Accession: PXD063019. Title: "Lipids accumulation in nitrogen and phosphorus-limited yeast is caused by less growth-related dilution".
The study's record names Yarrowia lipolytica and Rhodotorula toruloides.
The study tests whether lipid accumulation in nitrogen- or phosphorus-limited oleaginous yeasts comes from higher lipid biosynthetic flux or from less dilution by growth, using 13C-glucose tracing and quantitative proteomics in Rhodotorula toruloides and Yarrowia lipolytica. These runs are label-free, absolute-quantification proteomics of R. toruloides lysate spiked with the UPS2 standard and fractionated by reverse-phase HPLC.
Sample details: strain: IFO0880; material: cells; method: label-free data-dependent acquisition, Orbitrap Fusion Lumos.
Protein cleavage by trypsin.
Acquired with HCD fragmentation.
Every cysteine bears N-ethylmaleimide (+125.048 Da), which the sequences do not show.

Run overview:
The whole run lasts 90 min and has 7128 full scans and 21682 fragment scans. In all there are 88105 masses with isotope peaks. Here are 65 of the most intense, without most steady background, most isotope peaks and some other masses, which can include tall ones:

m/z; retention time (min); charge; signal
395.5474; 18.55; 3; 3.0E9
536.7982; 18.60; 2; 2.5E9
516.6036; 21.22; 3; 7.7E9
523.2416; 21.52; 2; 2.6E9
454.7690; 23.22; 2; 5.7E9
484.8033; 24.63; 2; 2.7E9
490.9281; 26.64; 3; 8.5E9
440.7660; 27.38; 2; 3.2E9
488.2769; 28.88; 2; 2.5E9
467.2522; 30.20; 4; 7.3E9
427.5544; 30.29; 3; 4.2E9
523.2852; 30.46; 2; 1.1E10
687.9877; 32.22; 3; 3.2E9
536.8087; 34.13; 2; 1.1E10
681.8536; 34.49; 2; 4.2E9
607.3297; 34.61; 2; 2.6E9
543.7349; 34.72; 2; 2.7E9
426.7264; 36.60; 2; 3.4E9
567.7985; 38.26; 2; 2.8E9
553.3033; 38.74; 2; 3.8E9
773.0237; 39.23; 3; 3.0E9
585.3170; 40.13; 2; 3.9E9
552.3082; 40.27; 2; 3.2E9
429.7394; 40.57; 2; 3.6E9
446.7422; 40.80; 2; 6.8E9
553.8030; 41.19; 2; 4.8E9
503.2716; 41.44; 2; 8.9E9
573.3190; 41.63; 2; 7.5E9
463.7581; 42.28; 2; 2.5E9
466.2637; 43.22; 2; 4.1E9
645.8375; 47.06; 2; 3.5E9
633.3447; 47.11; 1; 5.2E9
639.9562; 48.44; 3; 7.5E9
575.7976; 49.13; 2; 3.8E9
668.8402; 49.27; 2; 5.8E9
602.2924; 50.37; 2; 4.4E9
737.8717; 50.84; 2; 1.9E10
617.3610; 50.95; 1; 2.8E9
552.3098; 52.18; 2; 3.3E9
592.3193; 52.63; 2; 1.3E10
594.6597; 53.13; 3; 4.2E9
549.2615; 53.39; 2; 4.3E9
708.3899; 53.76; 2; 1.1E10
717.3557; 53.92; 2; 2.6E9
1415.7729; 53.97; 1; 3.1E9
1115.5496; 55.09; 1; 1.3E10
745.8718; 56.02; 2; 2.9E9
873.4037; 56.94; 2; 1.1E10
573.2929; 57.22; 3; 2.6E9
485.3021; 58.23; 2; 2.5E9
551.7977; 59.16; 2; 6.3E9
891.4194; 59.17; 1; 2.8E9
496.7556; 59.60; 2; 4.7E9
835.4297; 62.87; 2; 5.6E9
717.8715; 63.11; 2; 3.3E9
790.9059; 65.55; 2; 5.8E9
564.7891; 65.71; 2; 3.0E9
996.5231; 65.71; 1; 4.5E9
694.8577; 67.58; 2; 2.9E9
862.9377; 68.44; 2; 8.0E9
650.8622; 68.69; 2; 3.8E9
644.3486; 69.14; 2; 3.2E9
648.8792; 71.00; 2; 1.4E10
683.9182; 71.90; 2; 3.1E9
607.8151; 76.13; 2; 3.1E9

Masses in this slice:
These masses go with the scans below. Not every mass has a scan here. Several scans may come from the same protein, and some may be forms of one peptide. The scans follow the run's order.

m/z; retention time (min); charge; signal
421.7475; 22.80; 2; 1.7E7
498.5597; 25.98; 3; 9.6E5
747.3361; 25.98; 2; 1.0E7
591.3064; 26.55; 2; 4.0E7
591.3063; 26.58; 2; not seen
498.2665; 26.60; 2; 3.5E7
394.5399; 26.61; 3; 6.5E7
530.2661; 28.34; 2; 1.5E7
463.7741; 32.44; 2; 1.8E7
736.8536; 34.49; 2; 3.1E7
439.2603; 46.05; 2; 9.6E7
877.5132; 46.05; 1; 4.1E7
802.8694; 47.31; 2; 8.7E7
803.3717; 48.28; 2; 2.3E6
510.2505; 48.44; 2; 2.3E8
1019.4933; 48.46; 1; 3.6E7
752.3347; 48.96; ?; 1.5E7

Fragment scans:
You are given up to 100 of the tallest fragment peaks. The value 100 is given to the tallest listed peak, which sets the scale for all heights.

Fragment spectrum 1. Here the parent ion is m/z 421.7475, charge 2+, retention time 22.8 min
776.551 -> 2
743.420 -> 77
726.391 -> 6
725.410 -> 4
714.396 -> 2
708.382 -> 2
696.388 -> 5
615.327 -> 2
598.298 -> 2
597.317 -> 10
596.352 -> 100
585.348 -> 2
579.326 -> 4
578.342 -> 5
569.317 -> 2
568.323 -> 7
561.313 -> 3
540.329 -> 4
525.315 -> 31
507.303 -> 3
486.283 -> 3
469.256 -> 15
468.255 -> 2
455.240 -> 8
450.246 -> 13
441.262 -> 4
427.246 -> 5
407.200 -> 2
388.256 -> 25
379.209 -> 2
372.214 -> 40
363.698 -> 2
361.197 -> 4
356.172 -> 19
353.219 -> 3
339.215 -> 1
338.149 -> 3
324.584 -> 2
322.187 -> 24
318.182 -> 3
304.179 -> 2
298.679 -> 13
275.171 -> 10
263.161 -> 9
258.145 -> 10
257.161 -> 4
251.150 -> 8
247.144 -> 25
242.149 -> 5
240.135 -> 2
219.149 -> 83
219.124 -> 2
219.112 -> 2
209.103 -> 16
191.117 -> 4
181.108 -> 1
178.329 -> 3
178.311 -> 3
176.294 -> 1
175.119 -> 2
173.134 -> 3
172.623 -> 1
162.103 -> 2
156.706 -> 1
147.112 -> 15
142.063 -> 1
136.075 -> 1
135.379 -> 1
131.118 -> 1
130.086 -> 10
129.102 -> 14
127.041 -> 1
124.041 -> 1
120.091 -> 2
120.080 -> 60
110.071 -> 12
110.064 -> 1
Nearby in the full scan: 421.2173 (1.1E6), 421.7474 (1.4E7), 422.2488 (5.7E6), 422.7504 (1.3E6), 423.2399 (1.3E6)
Peak assignments:
147.112: y1 +K
275.171: y2 +Q
388.256: y3 +L
525.315: y4 +H
263.161: y4 2+
596.352: y5 +A
298.679: y5 2+
743.420: y6 +F
372.214: y6 2+
247.144: b2 +VF
318.182: b3 +A
455.240: b4 +H
568.323: b5 +L
696.388: b6 +Q
129.102: y1-H2O
130.086: y1-NH3
257.161: y2-H2O
258.145: y2-NH3
507.303: y4-H2O
579.326: y5-NH3
726.391: y6-NH3
363.698: y6-NH3 2+
219.149: a2
427.246: a4
540.329: a5
181.108: int(AH-CO)
191.117: int(FA-CO)
209.103: int(AH)
219.112: int(FA)
242.149: int(LQ)
251.150: int(HL)
322.187: int(AHL)
356.172: int(FAH)
379.209: int(HLQ)
450.246: int(AHLQ)
469.256: int(FAHL)
110.071: H immonium
120.080: F immonium
Sequence: VFAHLQK
Posterior probability: 99%

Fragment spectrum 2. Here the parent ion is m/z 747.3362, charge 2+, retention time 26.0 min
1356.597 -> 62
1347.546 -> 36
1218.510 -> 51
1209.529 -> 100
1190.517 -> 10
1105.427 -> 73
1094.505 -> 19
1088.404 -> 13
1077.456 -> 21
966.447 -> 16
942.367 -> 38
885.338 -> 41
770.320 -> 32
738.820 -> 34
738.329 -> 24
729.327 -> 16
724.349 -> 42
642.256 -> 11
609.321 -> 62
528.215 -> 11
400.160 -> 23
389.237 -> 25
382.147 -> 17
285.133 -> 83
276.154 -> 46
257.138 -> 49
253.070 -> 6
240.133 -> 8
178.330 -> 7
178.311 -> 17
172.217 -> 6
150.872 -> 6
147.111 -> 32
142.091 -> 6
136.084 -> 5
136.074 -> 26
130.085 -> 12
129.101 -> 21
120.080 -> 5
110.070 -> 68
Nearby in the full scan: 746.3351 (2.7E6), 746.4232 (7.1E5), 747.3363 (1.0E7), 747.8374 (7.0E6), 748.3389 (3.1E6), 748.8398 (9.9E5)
Peak assignments:
147.111: y1 +K
276.154: y2 +E
389.237: y3 +I
609.321: y5 +GY
724.349: y6 +D
966.447: y8 +NQ
1094.505: y9 +Q
1209.529: y10 +D
1356.597: y11 +F
285.133: b2 +HF
400.160: b3 +D
528.215: b4 +Q
642.256: b5 +N
770.320: b6 +Q
885.338: b7 +D
942.367: b8 +G
1105.427: b9 +Y
1218.510: b10 +I
1347.546: b11 +E
129.101: y1-H2O
130.085: y1-NH3
382.147: b3-H2O
1088.404: b9-NH3
257.138: a2
1190.517: a10
738.329: p-H2O 2+
738.820: p-NH3 2+
110.070: H immonium
120.080: F immonium
136.074: Y immonium
Sequence: HFDQNQDGYIEK
Posterior probability: 99%

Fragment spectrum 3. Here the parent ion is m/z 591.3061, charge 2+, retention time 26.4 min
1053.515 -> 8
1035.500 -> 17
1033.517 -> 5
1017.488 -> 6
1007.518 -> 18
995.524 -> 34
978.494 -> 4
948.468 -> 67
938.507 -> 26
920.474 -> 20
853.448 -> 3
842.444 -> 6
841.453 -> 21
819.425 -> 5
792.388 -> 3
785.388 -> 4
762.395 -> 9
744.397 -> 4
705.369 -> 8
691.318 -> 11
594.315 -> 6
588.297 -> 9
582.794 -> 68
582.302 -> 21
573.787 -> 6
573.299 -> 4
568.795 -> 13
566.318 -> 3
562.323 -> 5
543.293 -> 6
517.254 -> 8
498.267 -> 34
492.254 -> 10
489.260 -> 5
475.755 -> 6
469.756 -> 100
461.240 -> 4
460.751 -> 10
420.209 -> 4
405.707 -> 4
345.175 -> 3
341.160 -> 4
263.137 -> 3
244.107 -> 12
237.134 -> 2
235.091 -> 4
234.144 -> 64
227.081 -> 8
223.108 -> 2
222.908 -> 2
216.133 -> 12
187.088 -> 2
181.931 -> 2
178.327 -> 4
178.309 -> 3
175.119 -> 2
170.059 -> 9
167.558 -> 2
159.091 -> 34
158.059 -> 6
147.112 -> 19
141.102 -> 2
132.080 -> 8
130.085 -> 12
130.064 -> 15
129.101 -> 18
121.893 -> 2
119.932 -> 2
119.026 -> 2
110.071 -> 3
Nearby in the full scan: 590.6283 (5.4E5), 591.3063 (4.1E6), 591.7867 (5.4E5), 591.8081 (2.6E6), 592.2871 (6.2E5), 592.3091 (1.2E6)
Peak assignments:
147.112: y1 +K
234.144: y2 +S
420.209: y4 +GE
588.297: y6 +PA
744.397: y7 +R
841.453: y8 +P
938.507: y9 +P
469.756: y9 2+
995.524: y10 +G
498.267: y10 2+
244.107: b2 +WG
341.160: b3 +P
594.315: b5 +PR
762.395: b7 +PA
819.425: b8 +G
948.468: b9 +E
1035.500: b10 +S
129.101: y1-H2O
130.085: y1-NH3
216.133: y2-H2O
345.175: y3-H2O
460.751: y9-H2O 2+
461.240: y9-NH3 2+
978.494: y10-NH3
489.260: y10-H2O 2+
1017.488: b10-H2O
566.318: a5
920.474: a9
582.302: p-H2O 2+
582.794: p-NH3 2+
159.091: W immonium
Sequence: WGPPRPAGESK
Posterior probability: 99%

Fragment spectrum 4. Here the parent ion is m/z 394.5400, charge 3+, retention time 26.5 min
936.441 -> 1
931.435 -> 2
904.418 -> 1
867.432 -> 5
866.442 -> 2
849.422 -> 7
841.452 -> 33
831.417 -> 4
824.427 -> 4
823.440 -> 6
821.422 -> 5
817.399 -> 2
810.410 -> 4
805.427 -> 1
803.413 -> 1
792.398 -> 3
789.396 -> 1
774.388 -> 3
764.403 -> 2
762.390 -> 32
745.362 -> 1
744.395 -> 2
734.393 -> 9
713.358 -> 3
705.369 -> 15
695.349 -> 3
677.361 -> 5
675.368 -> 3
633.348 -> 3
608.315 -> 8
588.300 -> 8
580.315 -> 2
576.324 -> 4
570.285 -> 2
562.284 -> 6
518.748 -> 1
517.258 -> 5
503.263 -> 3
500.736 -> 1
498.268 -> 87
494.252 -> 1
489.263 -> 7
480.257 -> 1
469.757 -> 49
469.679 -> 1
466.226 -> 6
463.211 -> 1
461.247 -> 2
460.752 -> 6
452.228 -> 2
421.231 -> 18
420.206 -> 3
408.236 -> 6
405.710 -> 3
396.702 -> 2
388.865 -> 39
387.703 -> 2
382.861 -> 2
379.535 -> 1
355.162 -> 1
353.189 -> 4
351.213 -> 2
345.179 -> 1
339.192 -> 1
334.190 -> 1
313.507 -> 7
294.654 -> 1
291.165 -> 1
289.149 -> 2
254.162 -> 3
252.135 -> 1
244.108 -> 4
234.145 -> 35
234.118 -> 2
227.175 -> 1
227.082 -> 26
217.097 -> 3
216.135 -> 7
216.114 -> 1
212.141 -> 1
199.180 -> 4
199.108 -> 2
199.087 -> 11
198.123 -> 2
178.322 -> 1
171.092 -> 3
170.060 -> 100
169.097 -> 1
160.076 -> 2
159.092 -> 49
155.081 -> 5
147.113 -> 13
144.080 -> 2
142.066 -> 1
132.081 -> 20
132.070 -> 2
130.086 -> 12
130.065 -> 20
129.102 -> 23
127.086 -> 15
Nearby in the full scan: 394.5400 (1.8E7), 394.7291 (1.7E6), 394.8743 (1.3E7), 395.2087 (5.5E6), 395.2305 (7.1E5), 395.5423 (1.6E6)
The same neutral mass as scan 3, in a different charge state and at about the same time. Recurring here: scan 3's y1, y2, y4, y6, y7, y8, y9 2+ and y10 2+.
Peak assignments:
147.113: y1 +K
234.145: y2 +S
420.206: y4 +GE
588.300: y6 +PA
294.654: y6 2+
744.395: y7 +R
841.452: y8 +P
421.231: y8 2+
469.757: y9 2+ +P
313.507: y9 3+
498.268: y10 2+ +G
244.108: b2 +WG
129.102: y1-H2O
130.086: y1-NH3
216.135: y2-H2O
345.179: y3-H2O
570.285: y6-H2O
823.440: y8-H2O
824.427: y8-NH3
460.752: y9-H2O 2+
461.247: y9-NH3 2+
489.263: y10-H2O 2+
289.149: b5-NH3 2+
931.435: b9-NH3
466.226: b9-NH3 2+
216.114: a2
388.865: p-NH3 3+
127.086: int(GP-CO)
155.081: int(GP)
169.097: int(PA)
252.135: int(GPP)
254.162: int(PR)
351.213: int(PPR)
355.162: int(PAGE)
408.236: int(GPPR)
576.324: int(PPRPAG)
608.315: int(PRPAGE)
159.092: W immonium
Sequence: WGPPRPAGESK
Posterior probability: 99%

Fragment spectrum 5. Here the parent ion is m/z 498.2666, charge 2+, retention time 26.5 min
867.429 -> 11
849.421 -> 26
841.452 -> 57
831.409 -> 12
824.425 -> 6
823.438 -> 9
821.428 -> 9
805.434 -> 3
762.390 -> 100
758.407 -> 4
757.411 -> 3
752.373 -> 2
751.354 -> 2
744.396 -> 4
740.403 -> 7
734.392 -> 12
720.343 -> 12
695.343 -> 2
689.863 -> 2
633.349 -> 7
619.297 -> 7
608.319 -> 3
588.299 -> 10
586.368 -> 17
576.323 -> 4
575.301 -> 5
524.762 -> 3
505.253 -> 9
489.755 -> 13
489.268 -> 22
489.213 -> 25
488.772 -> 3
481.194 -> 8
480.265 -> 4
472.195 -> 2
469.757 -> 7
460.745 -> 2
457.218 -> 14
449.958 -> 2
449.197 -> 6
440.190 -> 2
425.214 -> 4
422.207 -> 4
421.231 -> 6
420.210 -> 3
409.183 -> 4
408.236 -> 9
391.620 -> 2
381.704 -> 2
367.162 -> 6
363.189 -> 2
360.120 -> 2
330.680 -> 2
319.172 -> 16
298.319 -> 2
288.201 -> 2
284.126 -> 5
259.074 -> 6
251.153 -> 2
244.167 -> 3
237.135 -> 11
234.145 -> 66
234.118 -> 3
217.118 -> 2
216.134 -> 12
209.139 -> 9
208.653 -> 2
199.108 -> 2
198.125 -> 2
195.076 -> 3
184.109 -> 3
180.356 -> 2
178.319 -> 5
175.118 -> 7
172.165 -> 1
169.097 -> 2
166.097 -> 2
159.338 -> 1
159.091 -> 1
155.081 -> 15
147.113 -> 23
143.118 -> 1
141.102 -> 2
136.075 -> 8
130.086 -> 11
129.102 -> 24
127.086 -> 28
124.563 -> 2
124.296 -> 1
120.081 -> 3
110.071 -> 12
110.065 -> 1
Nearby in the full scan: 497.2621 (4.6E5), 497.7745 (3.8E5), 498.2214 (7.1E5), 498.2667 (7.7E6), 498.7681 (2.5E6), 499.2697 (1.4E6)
Compared with scan 3, the neutral mass is about 186.08 Da lighter. The peaks in common include that scan's y1, y2, y4, y6, y7, y8 and y9 2+. Moved by the same mass: scan 3's b3 to 155.081 (b2 here), b5 to 408.236 (b4 here), b7 to 576.323 (b6 here), b8 to 633.349 (b7 here), b9 to 762.390 (b8 here).
Peak assignments:
147.113: y1 +K
234.145: y2 +S
363.189: y3 +E
420.210: y4 +G
588.299: y6 +PA
744.396: y7 +R
841.452: y8 +P
421.231: y8 2+
469.757: y9 2+ +P
155.081: b2 +GP
408.236: b4 +PR
576.323: b6 +PA
633.349: b7 +G
762.390: b8 +E
381.704: b8 2+
849.421: b9 +S
425.214: b9 2+
129.102: y1-H2O
130.086: y1-NH3
216.134: y2-H2O
217.118: y2-NH3
823.438: y8-H2O
824.425: y8-NH3
460.745: y9-H2O 2+
831.409: b9-H2O
127.086: a2
734.392: a8
821.428: a9
489.268: p-H2O 2+
489.755: p-NH3 2+
141.102: int(PA-CO)
169.097: int(PA)
608.319: int(PRPAGE)
Sequence: GPPRPAGESK
Posterior probability: 99%

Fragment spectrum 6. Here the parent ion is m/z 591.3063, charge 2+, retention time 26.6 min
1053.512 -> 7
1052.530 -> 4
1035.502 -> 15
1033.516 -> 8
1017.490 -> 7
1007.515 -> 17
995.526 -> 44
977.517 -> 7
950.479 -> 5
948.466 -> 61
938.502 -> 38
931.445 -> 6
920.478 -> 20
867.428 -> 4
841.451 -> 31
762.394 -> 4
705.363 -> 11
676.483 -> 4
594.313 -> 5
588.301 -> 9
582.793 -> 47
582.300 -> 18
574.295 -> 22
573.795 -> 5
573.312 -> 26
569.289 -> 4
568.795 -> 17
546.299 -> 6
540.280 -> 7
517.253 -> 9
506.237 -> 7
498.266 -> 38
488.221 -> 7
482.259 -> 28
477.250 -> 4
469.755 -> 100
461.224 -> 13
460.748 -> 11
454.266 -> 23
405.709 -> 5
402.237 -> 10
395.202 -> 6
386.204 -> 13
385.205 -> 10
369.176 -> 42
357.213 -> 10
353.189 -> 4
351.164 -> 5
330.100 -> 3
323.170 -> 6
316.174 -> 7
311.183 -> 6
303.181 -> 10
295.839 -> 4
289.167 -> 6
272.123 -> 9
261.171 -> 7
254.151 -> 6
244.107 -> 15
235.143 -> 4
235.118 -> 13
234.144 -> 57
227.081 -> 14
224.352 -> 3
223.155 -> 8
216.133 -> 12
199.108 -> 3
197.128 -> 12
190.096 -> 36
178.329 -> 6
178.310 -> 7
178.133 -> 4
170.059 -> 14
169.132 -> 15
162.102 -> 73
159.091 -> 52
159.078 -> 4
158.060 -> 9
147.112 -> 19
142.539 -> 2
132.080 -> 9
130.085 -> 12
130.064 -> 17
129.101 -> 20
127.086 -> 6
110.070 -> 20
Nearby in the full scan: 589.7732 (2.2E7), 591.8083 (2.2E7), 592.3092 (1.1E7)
Same neutral mass as scan 4, in a different charge state and at about the same time. Shared peaks include scan 4's b2, y1, y2, y6, y8, y9 2+ and y10 2+.
Peak assignments:
147.112: y1 +K
234.144: y2 +S
588.301: y6
841.451: y8 +PR
938.502: y9 +P
469.755: y9 2+
995.526: y10 +G
498.266: y10 2+
244.107: b2 +WG
594.313: b5 +PPR
762.394: b7 +PA
948.466: b9 +GE
1035.502: b10 +S
129.101: y1-H2O
130.085: y1-NH3
216.133: y2-H2O
460.748: y9-H2O 2+
977.517: y10-H2O
931.445: b9-NH3
1017.490: b10-H2O
582.300: p-H2O 2+
582.793: p-NH3 2+
159.091: W immonium
Sequence: WGPPRPAGESK
Posterior probability: 99%

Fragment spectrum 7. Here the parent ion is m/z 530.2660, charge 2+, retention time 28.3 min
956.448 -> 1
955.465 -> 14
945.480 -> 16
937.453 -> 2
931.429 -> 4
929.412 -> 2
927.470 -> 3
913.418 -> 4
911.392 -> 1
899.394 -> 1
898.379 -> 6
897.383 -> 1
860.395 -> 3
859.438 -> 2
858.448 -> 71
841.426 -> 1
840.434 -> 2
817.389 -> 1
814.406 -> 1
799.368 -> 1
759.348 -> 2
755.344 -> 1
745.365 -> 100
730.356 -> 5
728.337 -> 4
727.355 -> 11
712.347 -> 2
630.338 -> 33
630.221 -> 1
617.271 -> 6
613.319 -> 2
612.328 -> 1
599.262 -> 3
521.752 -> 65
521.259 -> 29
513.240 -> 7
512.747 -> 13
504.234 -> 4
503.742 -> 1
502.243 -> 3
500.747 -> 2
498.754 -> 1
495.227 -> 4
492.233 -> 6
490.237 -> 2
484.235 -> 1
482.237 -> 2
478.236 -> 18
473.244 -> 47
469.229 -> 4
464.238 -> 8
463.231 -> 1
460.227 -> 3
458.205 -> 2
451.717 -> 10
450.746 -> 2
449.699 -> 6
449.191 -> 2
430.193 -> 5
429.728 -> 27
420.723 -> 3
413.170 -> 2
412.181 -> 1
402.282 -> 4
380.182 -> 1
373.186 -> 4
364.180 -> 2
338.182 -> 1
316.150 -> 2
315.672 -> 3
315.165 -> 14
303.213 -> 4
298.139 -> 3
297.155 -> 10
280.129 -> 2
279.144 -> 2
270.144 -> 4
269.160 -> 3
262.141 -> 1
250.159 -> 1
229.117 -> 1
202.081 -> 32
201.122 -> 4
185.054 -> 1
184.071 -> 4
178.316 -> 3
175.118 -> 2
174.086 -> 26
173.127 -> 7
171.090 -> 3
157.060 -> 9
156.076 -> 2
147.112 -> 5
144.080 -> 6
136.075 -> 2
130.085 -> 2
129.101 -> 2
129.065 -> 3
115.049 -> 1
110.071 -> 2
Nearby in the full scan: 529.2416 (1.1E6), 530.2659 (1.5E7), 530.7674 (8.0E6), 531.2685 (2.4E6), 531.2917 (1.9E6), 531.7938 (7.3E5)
Peak assignments:
147.112: y1 +K
303.213: y2 +R
402.282: y3 +V
630.338: y4 +C
315.672: y4 2+
745.365: y5 +D
373.186: y5 2+
858.448: y6 +L
429.728: y6 2+
945.480: y7 +S
473.244: y7 2+
202.081: b2 +NS
315.165: b3 +L
430.193: b4 +D
913.418: b7 +CVR
129.101: y1-H2O
130.085: y1-NH3
612.328: y4-H2O
727.355: y5-H2O
728.337: y5-NH3
364.180: y5-H2O 2+
840.434: y6-H2O
841.426: y6-NH3
420.723: y6-H2O 2+
927.470: y7-H2O
464.238: y7-H2O 2+
184.071: b2-H2O
185.054: b2-NH3
297.155: b3-H2O
298.139: b3-NH3
412.181: b4-H2O
413.170: b4-NH3
174.086: a2
521.259: p-H2O 2+
521.752: p-NH3 2+
173.127: int(SL-CO)
201.122: int(SL)
229.117: int(LD)
316.150: int(SLD)
484.235: int(CVR)
599.262: int(DCVR)
Sequence: NSLDCVRK
Posterior probability: 99%

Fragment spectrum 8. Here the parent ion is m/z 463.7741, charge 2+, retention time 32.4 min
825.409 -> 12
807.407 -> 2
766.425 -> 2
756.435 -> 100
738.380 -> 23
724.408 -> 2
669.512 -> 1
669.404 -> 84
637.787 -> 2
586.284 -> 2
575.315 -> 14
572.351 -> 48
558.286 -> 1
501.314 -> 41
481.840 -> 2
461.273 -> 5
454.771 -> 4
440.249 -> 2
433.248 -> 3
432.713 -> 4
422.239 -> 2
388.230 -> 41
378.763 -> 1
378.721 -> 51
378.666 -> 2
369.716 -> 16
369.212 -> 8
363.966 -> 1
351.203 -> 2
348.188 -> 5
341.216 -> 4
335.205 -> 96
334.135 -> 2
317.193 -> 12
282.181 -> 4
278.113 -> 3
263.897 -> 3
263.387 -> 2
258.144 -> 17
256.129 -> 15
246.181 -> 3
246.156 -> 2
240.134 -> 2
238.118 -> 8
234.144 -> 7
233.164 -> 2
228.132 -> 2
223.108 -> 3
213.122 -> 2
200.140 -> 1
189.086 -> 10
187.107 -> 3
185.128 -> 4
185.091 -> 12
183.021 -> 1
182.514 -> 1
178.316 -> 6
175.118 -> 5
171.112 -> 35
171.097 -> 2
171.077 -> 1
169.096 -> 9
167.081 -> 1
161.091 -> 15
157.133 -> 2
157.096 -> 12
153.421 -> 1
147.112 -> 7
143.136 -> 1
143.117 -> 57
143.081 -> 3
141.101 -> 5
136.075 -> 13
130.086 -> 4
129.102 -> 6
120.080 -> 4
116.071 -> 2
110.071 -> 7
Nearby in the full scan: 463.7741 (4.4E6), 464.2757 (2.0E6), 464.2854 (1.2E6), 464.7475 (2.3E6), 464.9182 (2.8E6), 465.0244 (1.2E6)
Peak assignments:
175.118: y1 +R
246.156: y2 +A
317.193: y3 +A
388.230: y4 +A
501.314: y5 +L
572.351: y6 +A
669.404: y7 +P
335.205: y7 2+
756.435: y8 +S
378.721: y8 2+
171.112: b2 +AV
258.144: b3 +S
369.716: y8-H2O 2+
240.134: b3-H2O
143.117: a2
454.771: p-H2O 2+
141.101: int(PA-CO)
143.081: int(AA)
157.096: int(SP-CO)
157.133: int(AL-CO)
167.081: int(SP-H2O)
169.096: int(PA)
185.091: int(SP)
185.128: int(AL)
187.107: int(VS)
238.118: int(SPA-H2O)
256.129: int(SPA)
282.181: int(PAL)
369.212: int(SPAL)
Sequence: AVSPALAAAR
Posterior probability: 99%

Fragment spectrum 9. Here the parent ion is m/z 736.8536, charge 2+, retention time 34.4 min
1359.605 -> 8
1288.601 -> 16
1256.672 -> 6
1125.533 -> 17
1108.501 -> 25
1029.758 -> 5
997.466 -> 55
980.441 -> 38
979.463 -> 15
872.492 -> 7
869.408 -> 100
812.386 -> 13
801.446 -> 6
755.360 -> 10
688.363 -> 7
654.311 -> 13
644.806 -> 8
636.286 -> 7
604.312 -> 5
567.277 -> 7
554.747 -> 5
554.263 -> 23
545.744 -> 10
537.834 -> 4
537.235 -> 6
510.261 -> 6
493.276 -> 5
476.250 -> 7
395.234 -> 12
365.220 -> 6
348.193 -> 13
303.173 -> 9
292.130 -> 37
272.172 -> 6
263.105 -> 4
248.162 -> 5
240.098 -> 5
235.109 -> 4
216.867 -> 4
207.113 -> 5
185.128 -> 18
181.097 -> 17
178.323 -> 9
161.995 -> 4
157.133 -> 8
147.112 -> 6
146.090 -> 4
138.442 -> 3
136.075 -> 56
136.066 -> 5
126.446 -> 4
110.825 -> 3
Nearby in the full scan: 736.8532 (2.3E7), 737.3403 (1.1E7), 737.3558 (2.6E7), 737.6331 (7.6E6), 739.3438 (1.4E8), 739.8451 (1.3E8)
Peak assignments:
147.112: y1 +K
248.162: y2 +T
395.234: y3 +F
510.261: y4 +D
567.277: y5 +G
654.311: y6 +S
755.360: y7 +T
812.386: y8 +G
869.408: y9 +G
997.466: y10 +Q
1125.533: y11 +Q
1288.601: y12 +Y
644.806: y12 2+
1359.605: y13 +A
185.128: b2 +LA
348.193: b3 +Y
476.250: b4 +Q
604.312: b5 +Q
979.463: y10-H2O
980.441: y10-NH3
1108.501: y11-NH3
554.263: y11-H2O 2+
554.747: y11-NH3 2+
636.286: y12-NH3 2+
157.133: a2
207.113: int(AY-CO)
235.109: int(AY)
263.105: int(DF)
292.130: int(YQ)
136.075: Y immonium
Sequence: LAYQQGGTSGDFTK
Posterior probability: 99%

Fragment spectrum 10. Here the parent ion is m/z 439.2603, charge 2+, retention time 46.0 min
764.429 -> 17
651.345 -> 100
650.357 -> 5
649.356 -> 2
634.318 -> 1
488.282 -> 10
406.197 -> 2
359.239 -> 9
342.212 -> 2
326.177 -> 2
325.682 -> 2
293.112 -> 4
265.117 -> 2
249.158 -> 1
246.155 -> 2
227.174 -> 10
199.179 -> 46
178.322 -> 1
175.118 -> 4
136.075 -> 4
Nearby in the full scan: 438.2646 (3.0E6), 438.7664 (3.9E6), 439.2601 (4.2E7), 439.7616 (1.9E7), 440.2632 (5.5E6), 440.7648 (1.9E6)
Peak assignments:
175.118: y1 +R
246.155: y2 +A
359.239: y3 +L
488.282: y4 +E
651.345: y5 +Y
326.177: y5 2+
764.429: y6 +I
227.174: b2 +II
342.212: y3-NH3
634.318: y5-NH3
199.179: a2
265.117: int(YE-CO)
293.112: int(YE)
406.197: int(IYE)
136.075: Y immonium
Sequence: IIYELAR
Posterior probability: 99%

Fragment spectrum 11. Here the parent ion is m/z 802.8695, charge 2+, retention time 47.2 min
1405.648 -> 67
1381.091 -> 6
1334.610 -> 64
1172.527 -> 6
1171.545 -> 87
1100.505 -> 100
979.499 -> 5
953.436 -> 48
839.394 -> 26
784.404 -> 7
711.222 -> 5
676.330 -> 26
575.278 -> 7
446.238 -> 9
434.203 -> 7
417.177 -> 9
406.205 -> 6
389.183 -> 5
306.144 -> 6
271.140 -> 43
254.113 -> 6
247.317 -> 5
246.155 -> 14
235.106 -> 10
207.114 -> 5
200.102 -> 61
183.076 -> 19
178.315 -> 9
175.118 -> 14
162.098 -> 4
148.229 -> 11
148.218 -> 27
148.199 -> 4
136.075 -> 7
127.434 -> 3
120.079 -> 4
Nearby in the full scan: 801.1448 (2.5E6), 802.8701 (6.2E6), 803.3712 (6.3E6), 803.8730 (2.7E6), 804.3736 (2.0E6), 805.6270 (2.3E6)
Peak assignments:
175.118: y1 +R
246.155: y2 +A
446.238: y4 +AE
575.278: y5 +E
676.330: y6 +T
839.394: y7 +Y
953.436: y8 +N
1100.505: y9 +F
1171.545: y10 +A
1334.610: y11 +Y
1405.648: y12 +A
200.102: b2 +AQ
271.140: b3 +A
434.203: b4 +Y
183.076: b2-NH3
254.113: b3-NH3
417.177: b4-NH3
306.144: int(AYA)
120.079: F immonium
136.075: Y immonium
Sequence: AQAYAFNYTEAEAR
Posterior probability: 99%

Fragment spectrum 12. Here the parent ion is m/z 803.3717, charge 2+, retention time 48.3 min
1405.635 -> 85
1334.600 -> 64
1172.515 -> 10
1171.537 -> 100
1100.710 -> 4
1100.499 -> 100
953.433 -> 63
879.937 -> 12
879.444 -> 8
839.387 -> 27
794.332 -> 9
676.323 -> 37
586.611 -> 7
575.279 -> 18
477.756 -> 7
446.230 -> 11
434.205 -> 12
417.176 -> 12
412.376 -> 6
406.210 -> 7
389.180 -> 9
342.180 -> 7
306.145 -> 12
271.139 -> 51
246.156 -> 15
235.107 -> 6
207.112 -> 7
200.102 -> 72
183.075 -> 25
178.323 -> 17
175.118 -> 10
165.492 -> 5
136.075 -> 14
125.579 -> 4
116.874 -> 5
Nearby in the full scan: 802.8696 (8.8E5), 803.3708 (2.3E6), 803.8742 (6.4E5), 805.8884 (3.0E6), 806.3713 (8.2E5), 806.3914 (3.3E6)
Peak assignments:
175.118: y1 +R
246.156: y2 +A
446.230: y4 +AE
575.279: y5 +E
676.323: y6 +T
839.387: y7 +Y
953.433: y8 +N
1100.499: y9 +F
1171.537: y10 +A
1334.600: y11 +Y
1405.635: y12 +A
200.102: b2 +AQ
271.139: b3 +A
434.205: b4 +Y
183.075: b2-NH3
417.176: b4-NH3
406.210: a4
207.112: int(AY-CO)
235.107: int(AY)
306.145: int(AYA)
136.075: Y immonium
Sequence: AQAYAFNYTEAEAR at M+1
Posterior probability: 99%

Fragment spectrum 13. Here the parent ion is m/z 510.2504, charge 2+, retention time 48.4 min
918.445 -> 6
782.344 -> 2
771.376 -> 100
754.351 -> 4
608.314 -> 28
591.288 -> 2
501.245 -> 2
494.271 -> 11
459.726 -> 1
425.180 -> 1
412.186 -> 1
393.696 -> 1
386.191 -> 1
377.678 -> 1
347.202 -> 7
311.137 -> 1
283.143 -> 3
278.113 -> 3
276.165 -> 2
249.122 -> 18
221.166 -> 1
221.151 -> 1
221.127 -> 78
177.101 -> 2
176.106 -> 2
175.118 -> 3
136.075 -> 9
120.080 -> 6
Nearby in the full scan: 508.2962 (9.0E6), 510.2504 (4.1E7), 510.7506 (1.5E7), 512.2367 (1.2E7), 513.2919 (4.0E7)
Peak assignments:
175.118: y1 +R
276.165: y2 +T
347.202: y3 +A
494.271: y4 +F
608.314: y5 +N
771.376: y6 +Y
386.191: y6 2+
918.445: y7 +F
459.726: y7 2+
249.122: b2 +TF
412.186: b3 +Y
591.288: y5-NH3
754.351: y6-NH3
377.678: y6-NH3 2+
221.127: a2
501.245: p-H2O 2+
278.113: int(YN)
283.143: int(FY-CO)
311.137: int(FY)
425.180: int(FYN)
120.080: F immonium
136.075: Y immonium
Sequence: TFYNFATR
Posterior probability: 99%

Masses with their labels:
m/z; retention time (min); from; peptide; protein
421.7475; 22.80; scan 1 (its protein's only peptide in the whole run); VFAHLQK; RHTO0S02e14906g1_1 (A0A061ARV5) (rests on one peptide)
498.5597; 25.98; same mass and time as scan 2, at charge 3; HFDQNQDGYIEK; Mitochondrial aspartate-glutamate transporter AGC1 (A0A0K3CJZ1)
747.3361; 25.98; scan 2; HFDQNQDGYIEK; Mitochondrial aspartate-glutamate transporter AGC1 (A0A0K3CJZ1)
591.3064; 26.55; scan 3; WGPPRPAGESK; Mitochondrial aspartate-glutamate transporter AGC1 (A0A0K3CJZ1)
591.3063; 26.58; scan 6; WGPPRPAGESK; Mitochondrial aspartate-glutamate transporter AGC1 (A0A0K3CJZ1)
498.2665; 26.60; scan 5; GPPRPAGESK; Mitochondrial aspartate-glutamate transporter AGC1 (A0A0K3CJZ1)
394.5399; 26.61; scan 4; WGPPRPAGESK; Mitochondrial aspartate-glutamate transporter AGC1 (A0A0K3CJZ1)
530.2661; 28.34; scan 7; NSLDCVRK; Mitochondrial aspartate-glutamate transporter AGC1 (A0A0K3CJZ1)
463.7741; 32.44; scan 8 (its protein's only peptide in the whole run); AVSPALAAAR; BY PROTMAP: gi|647401580|emb|CDR47921.1| RHTO0S15e03686g1_1 [Rhodosporidium toruloides] (A0A0K3CI07) (rests on one peptide)
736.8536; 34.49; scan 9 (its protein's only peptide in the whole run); LAYQQGGTSGDFTK; LCCL domain containing protein (A0A511KI60) (rests on one peptide)
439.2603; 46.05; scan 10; IIYELAR; Mitochondrial aspartate-glutamate transporter AGC1 (A0A0K3CJZ1)
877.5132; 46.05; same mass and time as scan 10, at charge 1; IIYELAR; Mitochondrial aspartate-glutamate transporter AGC1 (A0A0K3CJZ1)
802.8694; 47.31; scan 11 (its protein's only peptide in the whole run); AQAYAFNYTEAEAR; ENTH domain-containing protein (A0A2T0A195) (rests on one peptide)
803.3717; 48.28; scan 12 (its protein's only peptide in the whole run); AQAYAFNYTEAEAR at M+1; ENTH domain-containing protein (A0A2T0A195) (rests on one peptide)
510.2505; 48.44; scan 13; TFYNFATR; Mitochondrial aspartate-glutamate transporter AGC1 (A0A0K3CJZ1)
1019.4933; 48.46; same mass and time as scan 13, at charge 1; TFYNFATR; Mitochondrial aspartate-glutamate transporter AGC1 (A0A0K3CJZ1)
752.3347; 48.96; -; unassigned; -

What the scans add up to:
- Scans 2, 3, 4, 5, 6, 7, 10 and 13: 6 peptides of Mitochondrial aspartate-glutamate transporter AGC1 (FGENESH: predicted gene_9.465, A0A0K3CJZ1). These scans cover residues 52-59, 203-214, 220-226, 338-348 and 406-413 of its 693 residues.